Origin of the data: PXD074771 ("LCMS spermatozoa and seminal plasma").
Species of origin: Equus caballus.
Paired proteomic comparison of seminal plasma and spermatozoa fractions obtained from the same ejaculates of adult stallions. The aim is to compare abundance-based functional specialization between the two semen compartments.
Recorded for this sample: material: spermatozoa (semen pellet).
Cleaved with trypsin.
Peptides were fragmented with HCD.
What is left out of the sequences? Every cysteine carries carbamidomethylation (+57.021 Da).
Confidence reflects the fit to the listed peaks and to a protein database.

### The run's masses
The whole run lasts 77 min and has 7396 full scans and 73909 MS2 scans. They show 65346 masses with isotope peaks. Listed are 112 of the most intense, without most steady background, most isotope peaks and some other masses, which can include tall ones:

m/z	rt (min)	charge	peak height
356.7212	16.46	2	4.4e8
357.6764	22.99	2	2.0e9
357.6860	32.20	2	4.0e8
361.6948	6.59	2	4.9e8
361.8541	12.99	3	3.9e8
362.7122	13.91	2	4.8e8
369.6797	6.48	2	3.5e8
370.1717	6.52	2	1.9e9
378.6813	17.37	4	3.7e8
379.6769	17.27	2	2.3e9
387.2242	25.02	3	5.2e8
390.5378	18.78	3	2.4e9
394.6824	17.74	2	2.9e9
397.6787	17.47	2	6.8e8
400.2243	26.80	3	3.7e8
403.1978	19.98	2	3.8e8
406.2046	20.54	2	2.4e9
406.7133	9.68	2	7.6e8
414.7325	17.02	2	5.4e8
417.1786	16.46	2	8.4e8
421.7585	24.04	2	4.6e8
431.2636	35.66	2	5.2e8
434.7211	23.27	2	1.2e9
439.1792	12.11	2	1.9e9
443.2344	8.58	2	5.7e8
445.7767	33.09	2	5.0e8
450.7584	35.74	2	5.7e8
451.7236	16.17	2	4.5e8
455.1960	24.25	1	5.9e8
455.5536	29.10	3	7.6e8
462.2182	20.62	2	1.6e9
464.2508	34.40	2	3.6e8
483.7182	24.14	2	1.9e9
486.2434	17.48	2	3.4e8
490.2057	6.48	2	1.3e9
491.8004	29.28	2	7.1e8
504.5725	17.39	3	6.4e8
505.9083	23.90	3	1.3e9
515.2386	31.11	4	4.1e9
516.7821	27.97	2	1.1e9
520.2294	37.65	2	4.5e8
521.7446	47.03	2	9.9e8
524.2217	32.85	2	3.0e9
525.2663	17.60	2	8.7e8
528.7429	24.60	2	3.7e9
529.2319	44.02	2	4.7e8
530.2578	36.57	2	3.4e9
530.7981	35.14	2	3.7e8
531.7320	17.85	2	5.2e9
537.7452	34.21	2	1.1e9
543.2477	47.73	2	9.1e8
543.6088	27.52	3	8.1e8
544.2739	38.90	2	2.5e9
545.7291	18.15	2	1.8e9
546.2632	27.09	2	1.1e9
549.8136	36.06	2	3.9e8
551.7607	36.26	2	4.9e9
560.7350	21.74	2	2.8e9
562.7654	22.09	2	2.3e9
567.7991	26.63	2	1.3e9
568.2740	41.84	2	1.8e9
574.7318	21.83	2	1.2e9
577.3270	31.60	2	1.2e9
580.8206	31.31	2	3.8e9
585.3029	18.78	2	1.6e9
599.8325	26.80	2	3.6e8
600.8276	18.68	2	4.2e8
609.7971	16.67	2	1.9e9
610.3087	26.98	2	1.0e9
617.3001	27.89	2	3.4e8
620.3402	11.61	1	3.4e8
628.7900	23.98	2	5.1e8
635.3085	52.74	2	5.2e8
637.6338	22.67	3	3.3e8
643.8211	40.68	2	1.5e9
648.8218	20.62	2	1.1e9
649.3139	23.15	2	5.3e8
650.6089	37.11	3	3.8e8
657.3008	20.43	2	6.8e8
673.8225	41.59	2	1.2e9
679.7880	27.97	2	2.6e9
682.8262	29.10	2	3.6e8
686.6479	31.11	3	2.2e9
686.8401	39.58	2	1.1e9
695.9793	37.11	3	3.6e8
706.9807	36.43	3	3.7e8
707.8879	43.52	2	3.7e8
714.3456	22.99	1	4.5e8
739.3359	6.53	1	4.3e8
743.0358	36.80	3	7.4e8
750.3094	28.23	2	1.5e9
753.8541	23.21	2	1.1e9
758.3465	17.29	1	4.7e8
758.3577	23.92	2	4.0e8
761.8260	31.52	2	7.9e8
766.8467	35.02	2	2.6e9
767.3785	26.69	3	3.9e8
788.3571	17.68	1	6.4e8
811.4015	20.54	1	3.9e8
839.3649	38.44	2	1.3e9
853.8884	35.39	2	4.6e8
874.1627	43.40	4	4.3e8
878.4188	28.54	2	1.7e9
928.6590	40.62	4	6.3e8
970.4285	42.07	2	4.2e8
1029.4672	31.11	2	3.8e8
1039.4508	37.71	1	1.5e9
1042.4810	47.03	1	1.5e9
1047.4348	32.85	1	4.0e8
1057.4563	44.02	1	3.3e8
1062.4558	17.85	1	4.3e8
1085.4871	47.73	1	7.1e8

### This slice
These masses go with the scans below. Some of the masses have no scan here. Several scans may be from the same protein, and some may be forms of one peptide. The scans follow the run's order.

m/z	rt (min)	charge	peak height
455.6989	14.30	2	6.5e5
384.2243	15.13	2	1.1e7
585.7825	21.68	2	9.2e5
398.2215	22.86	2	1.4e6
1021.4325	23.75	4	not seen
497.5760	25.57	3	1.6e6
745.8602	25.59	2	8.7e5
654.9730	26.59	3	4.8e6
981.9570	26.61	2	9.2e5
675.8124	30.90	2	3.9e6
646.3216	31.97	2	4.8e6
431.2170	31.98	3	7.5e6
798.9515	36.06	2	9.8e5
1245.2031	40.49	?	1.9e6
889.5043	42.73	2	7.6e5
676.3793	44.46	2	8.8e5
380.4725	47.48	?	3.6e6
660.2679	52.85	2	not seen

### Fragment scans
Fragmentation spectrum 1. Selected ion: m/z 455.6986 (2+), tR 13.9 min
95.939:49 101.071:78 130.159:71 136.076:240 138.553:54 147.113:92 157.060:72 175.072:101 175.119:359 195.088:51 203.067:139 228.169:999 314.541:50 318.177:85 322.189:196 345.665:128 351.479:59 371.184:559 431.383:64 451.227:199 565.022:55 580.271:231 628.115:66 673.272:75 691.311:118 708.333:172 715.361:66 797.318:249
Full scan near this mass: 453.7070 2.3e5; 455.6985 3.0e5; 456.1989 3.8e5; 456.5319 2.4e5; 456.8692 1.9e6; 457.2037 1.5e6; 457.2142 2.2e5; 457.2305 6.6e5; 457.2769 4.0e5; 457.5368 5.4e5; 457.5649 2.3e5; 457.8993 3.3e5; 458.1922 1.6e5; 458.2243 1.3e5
Suggested sequence: SDQEEFR (99%)
Peak identities:
| m/z | ion |
|---|---|
| 175.119 | y1+ |
| 580.271 | y4+ |
| 451.227 | y3+ |
| 322.189 | y2+ |
| 708.333 | y5+ |
| 203.067 | b2+ |
| 345.665 | y5-H2O++ |
| 691.311 | y5-NH3+ |
| 175.072 | a2+ |
| 101.071 | Q immonium |

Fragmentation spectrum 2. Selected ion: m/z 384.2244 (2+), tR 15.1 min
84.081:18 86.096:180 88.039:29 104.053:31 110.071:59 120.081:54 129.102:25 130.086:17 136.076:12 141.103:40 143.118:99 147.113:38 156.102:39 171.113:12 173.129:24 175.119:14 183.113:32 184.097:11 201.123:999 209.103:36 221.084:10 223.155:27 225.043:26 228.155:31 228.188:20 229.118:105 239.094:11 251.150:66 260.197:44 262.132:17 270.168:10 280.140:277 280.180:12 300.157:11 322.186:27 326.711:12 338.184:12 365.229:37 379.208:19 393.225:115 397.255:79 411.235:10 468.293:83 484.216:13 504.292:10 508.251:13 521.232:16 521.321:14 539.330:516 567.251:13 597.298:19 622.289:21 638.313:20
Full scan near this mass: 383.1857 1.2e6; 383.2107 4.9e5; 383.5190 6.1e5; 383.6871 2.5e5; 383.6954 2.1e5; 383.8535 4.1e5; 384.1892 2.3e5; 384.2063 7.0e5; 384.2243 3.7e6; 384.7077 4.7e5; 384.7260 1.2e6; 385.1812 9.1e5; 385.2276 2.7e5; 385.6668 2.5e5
Suggested sequence: DIAAHIK (99%)
Peak identities:
| m/z | ion |
|---|---|
| 201.123 | a2+ |
| 539.330 | y5+ |
| 280.140 | int AAH |
| 86.096 | L/I immonium |
| 393.225 | int IAAH |
| 229.118 | b2+ |
| 468.293 | y4+ |
| 397.255 | y3+ |
| 251.150 | int HI |
| 110.071 | H immonium |
| 260.197 | y2+ |
| 147.113 | y1+ |
| 209.103 | int AH |
| 88.039 | a1+ |
| 322.186 | int AHI |
| 223.155 | int HI-CO |
| 129.102 | y1-H2O+ |
| 84.081 | K-NH3 immonium |
| 130.086 | y1-NH3+ |
| 508.251 | b5+ |
| 326.711 | y6++ |
| 300.157 | b3+ |
| 270.168 | y5++ |

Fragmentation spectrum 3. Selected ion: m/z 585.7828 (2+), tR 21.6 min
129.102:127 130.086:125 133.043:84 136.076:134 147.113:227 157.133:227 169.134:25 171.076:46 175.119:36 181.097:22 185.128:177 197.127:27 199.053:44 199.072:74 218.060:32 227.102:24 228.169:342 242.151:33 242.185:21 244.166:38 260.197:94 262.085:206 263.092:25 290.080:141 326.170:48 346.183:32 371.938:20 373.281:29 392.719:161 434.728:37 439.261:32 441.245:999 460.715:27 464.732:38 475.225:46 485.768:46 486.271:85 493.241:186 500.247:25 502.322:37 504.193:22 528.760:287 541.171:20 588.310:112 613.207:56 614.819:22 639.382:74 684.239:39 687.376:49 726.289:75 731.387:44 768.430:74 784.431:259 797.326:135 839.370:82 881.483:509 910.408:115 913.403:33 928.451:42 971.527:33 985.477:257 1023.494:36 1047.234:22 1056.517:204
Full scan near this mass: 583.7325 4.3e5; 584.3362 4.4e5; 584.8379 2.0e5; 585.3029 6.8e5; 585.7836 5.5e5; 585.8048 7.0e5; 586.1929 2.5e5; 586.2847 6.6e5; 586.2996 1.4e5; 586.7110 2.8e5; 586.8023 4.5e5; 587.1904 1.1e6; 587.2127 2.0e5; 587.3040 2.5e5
Suggested sequence: CEPPVLENGR (99%)
Peak identities:
| m/z | ion |
|---|---|
| 441.245 | y8++ |
| 881.483 | y8+ |
| 784.431 | y7+ |
| 262.085 | a2+ |
| 392.719 | y7++ |
| 290.080 | b2+ |
| 588.310 | y5+ |
| 133.043 | a1+ |
| 687.376 | y6+ |
| 475.225 | y4+ |
| 175.119 | y1+ |
| 346.183 | y3+ |
Apparently also in the isolation window: IAGCEHELLK, charge 2, m/z 585.30; its peaks: y1+ 147.113, b2+ 185.128, b3+ 242.151, y2+ 260.197, y3+ 373.281, y4+ 502.322, y5+ 639.382, y6+ 768.430, b7+ 797.326, b8+ 910.408, y7+ 928.451, y8+ 985.477, b9+ 1023.494, y9+ 1056.517

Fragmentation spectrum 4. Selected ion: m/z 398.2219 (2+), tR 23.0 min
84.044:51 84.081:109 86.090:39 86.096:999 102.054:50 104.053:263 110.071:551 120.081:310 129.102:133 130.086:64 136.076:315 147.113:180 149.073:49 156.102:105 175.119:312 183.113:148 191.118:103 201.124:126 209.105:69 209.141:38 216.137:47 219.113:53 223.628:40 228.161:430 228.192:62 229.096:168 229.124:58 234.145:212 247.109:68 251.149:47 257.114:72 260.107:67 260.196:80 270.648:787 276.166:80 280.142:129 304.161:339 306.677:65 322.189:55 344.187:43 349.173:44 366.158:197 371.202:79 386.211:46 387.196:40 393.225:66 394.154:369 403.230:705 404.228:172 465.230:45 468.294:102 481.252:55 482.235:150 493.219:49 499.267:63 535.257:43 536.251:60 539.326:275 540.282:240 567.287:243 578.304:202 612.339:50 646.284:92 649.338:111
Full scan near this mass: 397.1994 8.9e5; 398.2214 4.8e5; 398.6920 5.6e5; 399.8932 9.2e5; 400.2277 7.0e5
Suggested sequence: [Formyl]-DIAAHIK (25%)
Peak identities:
| m/z | ion |
|---|---|
| 86.096 | L/I immonium |
| 110.071 | H immonium |
| 539.326 | y5+ |
| 147.113 | y1+ |
| 129.102 | y1-H2O+ |
| 280.142 | int AAH |
| 649.338 | b6+ |
| 84.081 | K-NH3 immonium |
| 468.294 | y4+ |
| 260.196 | y2+ |
| 257.114 | b2+ |
| 393.225 | int IAAH |
| 130.086 | y1-NH3+ |
| 536.251 | b5+ |
| 322.189 | int AHI |

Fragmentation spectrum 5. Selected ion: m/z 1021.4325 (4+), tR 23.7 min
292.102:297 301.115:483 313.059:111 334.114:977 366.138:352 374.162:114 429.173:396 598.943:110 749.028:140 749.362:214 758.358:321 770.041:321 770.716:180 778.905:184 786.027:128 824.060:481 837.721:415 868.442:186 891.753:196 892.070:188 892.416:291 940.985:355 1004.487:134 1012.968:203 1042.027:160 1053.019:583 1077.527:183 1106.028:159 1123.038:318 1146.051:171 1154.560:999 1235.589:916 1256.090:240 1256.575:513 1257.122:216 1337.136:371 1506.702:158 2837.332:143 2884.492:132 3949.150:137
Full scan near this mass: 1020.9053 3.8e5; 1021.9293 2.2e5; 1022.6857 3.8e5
Suggested sequence: no reliable match

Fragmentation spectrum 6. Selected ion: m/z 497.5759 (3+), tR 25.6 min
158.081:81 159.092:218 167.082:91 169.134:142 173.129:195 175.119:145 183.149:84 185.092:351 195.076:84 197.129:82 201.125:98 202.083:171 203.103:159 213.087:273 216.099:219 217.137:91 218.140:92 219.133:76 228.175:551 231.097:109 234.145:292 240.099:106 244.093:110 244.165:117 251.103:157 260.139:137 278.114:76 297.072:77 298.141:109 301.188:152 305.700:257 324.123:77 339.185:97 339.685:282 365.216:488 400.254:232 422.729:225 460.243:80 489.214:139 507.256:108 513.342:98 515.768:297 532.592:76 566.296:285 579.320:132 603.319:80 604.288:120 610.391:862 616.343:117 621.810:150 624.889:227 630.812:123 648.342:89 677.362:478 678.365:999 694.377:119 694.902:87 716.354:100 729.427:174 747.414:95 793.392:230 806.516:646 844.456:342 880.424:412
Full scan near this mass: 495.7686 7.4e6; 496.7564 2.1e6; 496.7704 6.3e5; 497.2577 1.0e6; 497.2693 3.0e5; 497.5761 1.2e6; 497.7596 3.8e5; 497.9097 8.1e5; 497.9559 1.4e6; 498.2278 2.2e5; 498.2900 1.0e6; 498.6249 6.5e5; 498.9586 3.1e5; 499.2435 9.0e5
Suggested sequence: ETETWDIRPESK (99%)
Peak identities:
| m/z | ion |
|---|---|
| 365.216 | y6++ |
| 844.456 | y7+ |
| 515.768 | y8++ |
| 234.145 | y2+ |
| 566.296 | y9++ |
| 213.087 | b2-H2O+ |
| 422.729 | y7++ |
| 159.092 | W immonium |
| 729.427 | y6+ |
| 203.103 | a2+ |
| 621.810 | y10-H2O++ |
| 630.812 | y10++ |
| 616.343 | y5+ |
| 231.097 | b2+ |
| 507.256 | y8-NH3++ |
| 460.243 | y4+ |
Apparently also in the isolation window: NESNLKPVPIVGPK, charge 3, m/z 497.95; its peaks: b2+ 244.093, y2+ 244.165, y3+ 301.188, y4+ 400.254, y5+ 513.342, y6+ 610.391, y8+ 806.516

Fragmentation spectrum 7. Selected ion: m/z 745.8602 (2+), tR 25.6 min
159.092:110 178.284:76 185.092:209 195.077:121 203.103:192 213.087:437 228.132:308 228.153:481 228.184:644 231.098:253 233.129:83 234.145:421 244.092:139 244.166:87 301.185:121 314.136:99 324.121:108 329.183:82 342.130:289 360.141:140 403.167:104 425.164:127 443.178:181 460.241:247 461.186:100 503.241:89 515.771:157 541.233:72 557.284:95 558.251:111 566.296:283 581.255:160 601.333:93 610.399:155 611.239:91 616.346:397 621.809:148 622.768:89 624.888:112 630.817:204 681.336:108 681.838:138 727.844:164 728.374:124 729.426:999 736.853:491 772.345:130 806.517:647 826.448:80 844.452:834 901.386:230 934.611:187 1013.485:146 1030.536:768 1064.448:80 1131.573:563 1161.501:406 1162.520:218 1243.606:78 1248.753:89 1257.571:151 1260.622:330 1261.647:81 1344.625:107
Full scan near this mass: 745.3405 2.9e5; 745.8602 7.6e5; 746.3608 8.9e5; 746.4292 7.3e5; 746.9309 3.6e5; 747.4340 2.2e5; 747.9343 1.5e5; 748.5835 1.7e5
Same neutral mass as scan 6, at another charge and at about the same time. The peaks in common include that scan's y2+, y4+, y5+, y6+, y7+, y8++, y9++ and y10++.
Suggested sequence: ETETWDIRPESK (99%)
Peak identities:
| m/z | ion |
|---|---|
| 729.426 | y6+ |
| 844.452 | y7+ |
| 1030.536 | y8+ |
| 1131.573 | y9+ |
| 736.853 | prec-H2O++ |
| 213.087 | b2-H2O+ |
| 234.145 | y2+ |
| 616.346 | y5+ |
| 1260.622 | y10+ |
| 342.130 | b3-H2O+ |
| 566.296 | y9++ |
| 231.098 | b2+ |
| 460.241 | y4+ |
| 630.817 | y10++ |
| 203.103 | a2+ |
| 443.178 | b4-H2O+ |
| 515.771 | y8++ |
| 1257.571 | b10+ |
| 621.809 | y10-H2O++ |
| 1013.485 | b8-H2O+ |
| 360.141 | b3+ |
| 681.838 | y11++ 13C |
| 159.092 | W immonium |
| 681.336 | y11++ |
| 1344.625 | b11+ |
| 461.186 | b4+ |
| 314.136 | int PES |
| 557.284 | y9-H2O++ |
| 826.448 | y7-H2O+ |
| 1243.606 | y10-NH3+ |
Apparently also in the isolation window: NESNLKPVPIVGPK, charge 2, m/z 746.43; its peaks: b2+ 244.092, y2+ 244.166, y3+ 301.185, b5+ 558.251, y8+ 806.517, y9+ 934.611

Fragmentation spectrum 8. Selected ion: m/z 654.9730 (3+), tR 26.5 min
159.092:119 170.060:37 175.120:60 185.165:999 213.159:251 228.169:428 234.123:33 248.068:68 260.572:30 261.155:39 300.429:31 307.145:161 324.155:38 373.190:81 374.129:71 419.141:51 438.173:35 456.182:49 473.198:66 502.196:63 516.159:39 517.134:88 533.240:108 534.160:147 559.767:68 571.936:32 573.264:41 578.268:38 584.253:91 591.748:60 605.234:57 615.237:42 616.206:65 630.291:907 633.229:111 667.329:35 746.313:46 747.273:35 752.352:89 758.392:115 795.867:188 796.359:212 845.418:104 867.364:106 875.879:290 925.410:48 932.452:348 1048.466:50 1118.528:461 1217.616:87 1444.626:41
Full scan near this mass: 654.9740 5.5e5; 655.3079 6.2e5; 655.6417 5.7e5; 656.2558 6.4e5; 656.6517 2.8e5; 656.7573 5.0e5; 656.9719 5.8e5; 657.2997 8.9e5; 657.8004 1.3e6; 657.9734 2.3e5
Suggested sequence: LVCSGNDVWSSKPPECK (99%)
Peak identities:
| m/z | ion |
|---|---|
| 185.165 | a2+ |
| 630.291 | y5+ |
| 1118.528 | y9+ |
| 932.452 | y8+ |
| 875.879 | y15++ |
| 213.159 | b2+ |
| 795.867 | y14++ |
| 307.145 | y2+ |
| 159.092 | W immonium |
| 758.392 | y6+ |
| 533.240 | y4+ |
| 867.364 | y15-NH3++ |
| 845.418 | y7+ |
| 584.253 | y15+++ |
| 752.352 | y13++ |
| 373.190 | b3+ |
| 374.129 | int SGND |
| 559.767 | y9++ |
| 248.068 | int CS |
| 925.410 | y16++ |
| 746.313 | b7+ |
| 324.155 | int PPE |

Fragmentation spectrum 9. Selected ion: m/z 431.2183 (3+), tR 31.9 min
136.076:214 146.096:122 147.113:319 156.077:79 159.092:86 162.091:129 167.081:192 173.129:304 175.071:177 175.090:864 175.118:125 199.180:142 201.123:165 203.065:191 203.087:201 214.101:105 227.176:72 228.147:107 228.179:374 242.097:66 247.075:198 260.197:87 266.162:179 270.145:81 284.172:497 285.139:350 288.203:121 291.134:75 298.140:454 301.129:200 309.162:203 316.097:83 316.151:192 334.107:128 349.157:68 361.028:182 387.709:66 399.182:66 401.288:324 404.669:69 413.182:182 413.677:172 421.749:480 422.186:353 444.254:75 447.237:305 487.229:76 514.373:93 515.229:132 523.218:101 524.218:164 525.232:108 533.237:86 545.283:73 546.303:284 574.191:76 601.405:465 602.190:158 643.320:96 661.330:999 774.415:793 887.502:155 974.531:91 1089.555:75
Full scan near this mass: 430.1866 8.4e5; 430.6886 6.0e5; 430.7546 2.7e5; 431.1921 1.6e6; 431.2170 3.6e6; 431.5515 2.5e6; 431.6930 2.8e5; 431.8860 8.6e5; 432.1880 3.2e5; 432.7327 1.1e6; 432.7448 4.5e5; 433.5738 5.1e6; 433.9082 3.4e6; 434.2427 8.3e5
Suggested sequence: AMDSLIDVYHK (99%)
Peak identities:
| m/z | ion |
|---|---|
| 661.330 | y5+ |
| 175.090 | a2+ |
| 774.415 | y6+ |
| 284.172 | y2+ |
| 298.140 | int DSL-H2O |
| 147.113 | y1+ |
| 447.237 | y3+ |
| 546.303 | y4+ |
| 136.076 | Y immonium |
| 203.087 | b2+ |
| 316.151 | int DSL |
| 266.162 | y2-H2O+ |
| 887.502 | y7+ |
| 515.229 | int DVYH |
| 334.107 | int MDS |
| 643.320 | y5-H2O+ |
| 974.531 | y8+ |
| 316.097 | int MDS-H2O |
| 1089.555 | y9+ |
| 444.254 | y7++ |
| 545.283 | y9++ |
| 387.709 | y6++ |

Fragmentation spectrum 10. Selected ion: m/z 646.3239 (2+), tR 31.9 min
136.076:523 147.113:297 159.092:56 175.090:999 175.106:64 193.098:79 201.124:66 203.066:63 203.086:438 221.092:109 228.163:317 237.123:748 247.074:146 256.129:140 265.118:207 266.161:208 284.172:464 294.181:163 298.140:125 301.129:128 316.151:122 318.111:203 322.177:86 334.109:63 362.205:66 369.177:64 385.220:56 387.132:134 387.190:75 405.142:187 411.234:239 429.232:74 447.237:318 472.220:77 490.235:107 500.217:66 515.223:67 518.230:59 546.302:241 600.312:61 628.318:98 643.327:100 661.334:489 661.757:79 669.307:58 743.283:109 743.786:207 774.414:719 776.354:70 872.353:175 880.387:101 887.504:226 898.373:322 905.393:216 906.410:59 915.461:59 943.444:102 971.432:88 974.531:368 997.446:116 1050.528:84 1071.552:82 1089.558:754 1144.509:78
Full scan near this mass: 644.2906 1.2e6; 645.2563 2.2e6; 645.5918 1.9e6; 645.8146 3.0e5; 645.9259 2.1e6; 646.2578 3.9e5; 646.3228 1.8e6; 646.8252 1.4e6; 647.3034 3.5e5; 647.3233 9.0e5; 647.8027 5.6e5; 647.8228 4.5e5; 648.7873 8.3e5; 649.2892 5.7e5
Same neutral mass as scan 9, in a different charge state and at about the same time. The peaks in common include that scan's y2+, y3+, y4+, y5+, y6+, y7+, y8+ and y9+.
Suggested sequence: AMDSLIDVYHK (99%)
Peak identities:
| m/z | ion |
|---|---|
| 175.090 | a2+ |
| 1089.558 | y9+ |
| 774.414 | y6+ |
| 136.076 | Y immonium |
| 661.334 | y5+ |
| 284.172 | y2+ |
| 203.086 | b2+ |
| 974.531 | y8+ |
| 447.237 | y3+ |
| 147.113 | y1+ |
| 546.302 | y4+ |
| 887.504 | y7+ |
| 266.161 | y2-H2O+ |
| 318.111 | b3+ |
| 405.142 | b4+ |
| 247.074 | int MD |
| 387.132 | b4-H2O+ |
| 301.129 | int YH |
| 298.140 | int DSL-H2O |
| 316.151 | int DSL |
| 490.235 | a5+ |
| 643.327 | y5-H2O+ |
| 1071.552 | y9-H2O+ |
| 429.232 | int DSLI |
| 515.223 | int DVYH |
| 201.124 | int SL |
| 500.217 | b5-H2O+ |
| 203.066 | int DS |
| 334.109 | int MDS |
| 518.230 | b5+ |

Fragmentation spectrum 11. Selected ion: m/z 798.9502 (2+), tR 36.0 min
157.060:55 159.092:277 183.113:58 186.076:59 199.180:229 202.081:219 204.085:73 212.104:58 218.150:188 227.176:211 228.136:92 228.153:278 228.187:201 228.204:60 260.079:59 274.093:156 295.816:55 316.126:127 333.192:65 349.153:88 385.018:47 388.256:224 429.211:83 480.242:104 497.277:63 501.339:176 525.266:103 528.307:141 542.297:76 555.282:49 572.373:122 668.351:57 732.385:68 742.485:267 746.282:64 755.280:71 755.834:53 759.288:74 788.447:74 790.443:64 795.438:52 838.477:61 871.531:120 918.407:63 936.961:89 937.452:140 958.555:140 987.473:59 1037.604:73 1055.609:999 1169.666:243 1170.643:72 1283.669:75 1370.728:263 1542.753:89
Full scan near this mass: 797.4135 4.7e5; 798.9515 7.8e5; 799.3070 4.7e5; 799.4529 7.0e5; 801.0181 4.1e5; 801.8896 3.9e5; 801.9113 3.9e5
Suggested sequence: ILSNNPSEGLALGIAK (99%)
Peak identities:
| m/z | ion |
|---|---|
| 1055.609 | y11+ |
| 742.485 | y8+ |
| 1370.728 | y14+ |
| 1169.666 | y12+ |
| 199.180 | a2+ |
| 388.256 | y4+ |
| 202.081 | int SN |
| 227.176 | b2+ |
| 218.150 | y2+ |
| 501.339 | y5+ |
| 528.307 | y11++ |
| 958.555 | y10+ |
| 316.126 | int SNN |
| 572.373 | y6+ |
| 871.531 | y9+ |
| 525.266 | b5-NH3+ |
| 429.211 | int LSNN |
| 542.297 | b5+ |
| 1037.604 | y11-H2O+ |
| 790.443 | prec-NH3++ |
| 212.104 | int NP |
| 555.282 | int PSEGLA |

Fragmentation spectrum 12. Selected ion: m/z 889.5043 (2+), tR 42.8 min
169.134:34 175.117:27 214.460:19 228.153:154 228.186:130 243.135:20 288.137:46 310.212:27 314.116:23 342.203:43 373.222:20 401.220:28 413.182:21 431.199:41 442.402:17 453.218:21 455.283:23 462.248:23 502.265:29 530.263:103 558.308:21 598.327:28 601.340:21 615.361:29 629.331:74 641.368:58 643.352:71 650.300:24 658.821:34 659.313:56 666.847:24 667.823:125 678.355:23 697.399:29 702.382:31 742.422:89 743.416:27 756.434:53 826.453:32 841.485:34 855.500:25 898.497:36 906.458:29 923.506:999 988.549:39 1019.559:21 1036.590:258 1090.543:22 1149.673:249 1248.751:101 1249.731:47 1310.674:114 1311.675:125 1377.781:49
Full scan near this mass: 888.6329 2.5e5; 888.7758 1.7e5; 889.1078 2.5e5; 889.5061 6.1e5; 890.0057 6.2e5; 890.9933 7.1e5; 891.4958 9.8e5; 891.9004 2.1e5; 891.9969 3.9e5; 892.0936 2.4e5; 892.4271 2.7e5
Suggested sequence: VGMLEVLLPGQPQAVAR (99%)
Peak identities:
| m/z | ion |
|---|---|
| 923.506 | y9+ |
| 1036.590 | y10+ |
| 1149.673 | y11+ |
| 530.263 | b5+ |
| 1248.751 | y12+ |
| 742.422 | b7+ |
| 629.331 | b6+ |
| 641.368 | y6+ |
| 1377.781 | y13+ |
| 288.137 | b3+ |
| 342.203 | int LEV |
| 826.453 | y8+ |
| 502.265 | a5+ |
| 401.220 | b4+ |
| 175.117 | y1+ |
| 855.500 | b8+ |
| 455.283 | int LEVL |
| 462.248 | y9++ |
| 601.340 | a6+ |
| 1019.559 | y10-NH3+ |
| 243.135 | int LE |

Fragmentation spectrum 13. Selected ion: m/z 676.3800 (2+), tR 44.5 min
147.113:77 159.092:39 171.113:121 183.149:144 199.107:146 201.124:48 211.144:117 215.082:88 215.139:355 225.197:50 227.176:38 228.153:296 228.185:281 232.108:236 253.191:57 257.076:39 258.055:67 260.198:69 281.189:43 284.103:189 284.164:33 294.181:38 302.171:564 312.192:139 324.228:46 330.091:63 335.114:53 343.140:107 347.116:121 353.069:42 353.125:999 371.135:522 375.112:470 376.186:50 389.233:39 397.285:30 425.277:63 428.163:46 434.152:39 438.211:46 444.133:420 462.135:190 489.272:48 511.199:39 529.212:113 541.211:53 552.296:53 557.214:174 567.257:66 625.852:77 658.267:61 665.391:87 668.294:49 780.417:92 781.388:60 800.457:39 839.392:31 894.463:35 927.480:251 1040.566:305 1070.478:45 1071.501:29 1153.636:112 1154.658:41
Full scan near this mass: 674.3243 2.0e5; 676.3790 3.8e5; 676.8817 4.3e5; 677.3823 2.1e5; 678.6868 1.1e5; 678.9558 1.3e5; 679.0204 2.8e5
Suggested sequence: TPILFDIYEIK (99%)
Peak identities:
| m/z | ion |
|---|---|
| 1040.566 | y8+ |
| 927.480 | y7+ |
| 199.107 | b2+ |
| 312.192 | b3+ |
| 171.113 | a2+ |
| 1153.636 | y9+ |
| 780.417 | y6+ |
| 665.391 | y5+ |
| 625.852 | y10++ |
| 147.113 | y1+ |
| 260.198 | y2+ |
| 425.277 | b4+ |
| 552.296 | y4+ |
| 376.186 | int LFD |
| 489.272 | int ILFD |
| 324.228 | int PIL |
| 800.457 | b7+ |
| 389.233 | y3+ |
| 294.181 | b3-H2O+ |

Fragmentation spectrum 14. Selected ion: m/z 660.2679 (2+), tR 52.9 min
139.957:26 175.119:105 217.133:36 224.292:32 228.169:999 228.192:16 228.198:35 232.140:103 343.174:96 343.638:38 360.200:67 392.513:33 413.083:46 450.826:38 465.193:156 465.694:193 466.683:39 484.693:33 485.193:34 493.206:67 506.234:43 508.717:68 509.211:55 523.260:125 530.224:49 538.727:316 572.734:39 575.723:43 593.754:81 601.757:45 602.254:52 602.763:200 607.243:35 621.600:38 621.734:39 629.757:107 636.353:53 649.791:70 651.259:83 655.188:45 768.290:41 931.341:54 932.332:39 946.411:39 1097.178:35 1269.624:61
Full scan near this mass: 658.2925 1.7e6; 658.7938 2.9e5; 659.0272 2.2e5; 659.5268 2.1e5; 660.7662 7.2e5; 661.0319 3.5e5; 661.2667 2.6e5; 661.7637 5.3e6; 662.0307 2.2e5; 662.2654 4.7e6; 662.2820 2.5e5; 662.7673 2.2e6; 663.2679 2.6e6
Suggested sequence: no peptide assigned

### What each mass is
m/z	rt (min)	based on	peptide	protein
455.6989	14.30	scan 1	SDQEEFR	Membrane cofactor protein (A0A3Q2HX18)
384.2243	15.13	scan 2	DIAAHIK	Dynein light chain (A0A9L0RNR2)
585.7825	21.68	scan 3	CEPPVLENGR	Membrane cofactor protein (A0A3Q2HX18)
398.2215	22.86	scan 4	[Formyl]-DIAAHIK (only a guess)	Dynein light chain (A0A9L0RNR2), if the peptide is right
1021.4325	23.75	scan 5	unknown	-
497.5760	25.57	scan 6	ETETWDIRPESK	DNPEP
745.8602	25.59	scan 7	ETETWDIRPESK	DNPEP
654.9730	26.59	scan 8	LVCSGNDVWSSKPPECK	Membrane cofactor protein (A0A3Q2HX18)
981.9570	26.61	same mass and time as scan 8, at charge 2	LVCSGNDVWSSKPPECK	Membrane cofactor protein (A0A3Q2HX18)
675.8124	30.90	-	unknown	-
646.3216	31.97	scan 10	AMDSLIDVYHK	EF-hand domain-containing protein (A0A3Q2I6I4)
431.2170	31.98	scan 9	AMDSLIDVYHK	EF-hand domain-containing protein (A0A3Q2I6I4)
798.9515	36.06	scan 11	ILSNNPSEGLALGIAK	GSS
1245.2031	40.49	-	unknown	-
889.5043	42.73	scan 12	VGMLEVLLPGQPQAVAR	GSS
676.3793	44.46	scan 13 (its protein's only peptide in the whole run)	TPILFDIYEIK	ANXA11 (rests on one peptide)
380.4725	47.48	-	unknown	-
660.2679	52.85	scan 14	unknown	-

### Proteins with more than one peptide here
- Scans 1, 3 and 8: 3 peptides of Membrane cofactor protein (LOC100057500, A0A3Q2HX18). These scans cover residues 184-190, 216-232 and 236-245 of its 371 residues.
- Scans 11 and 12: 2 peptides of Glutathione synthetase (GSS, A0A9L0TCI5). These scans cover residues 197-212 and 332-348 of its 492 residues.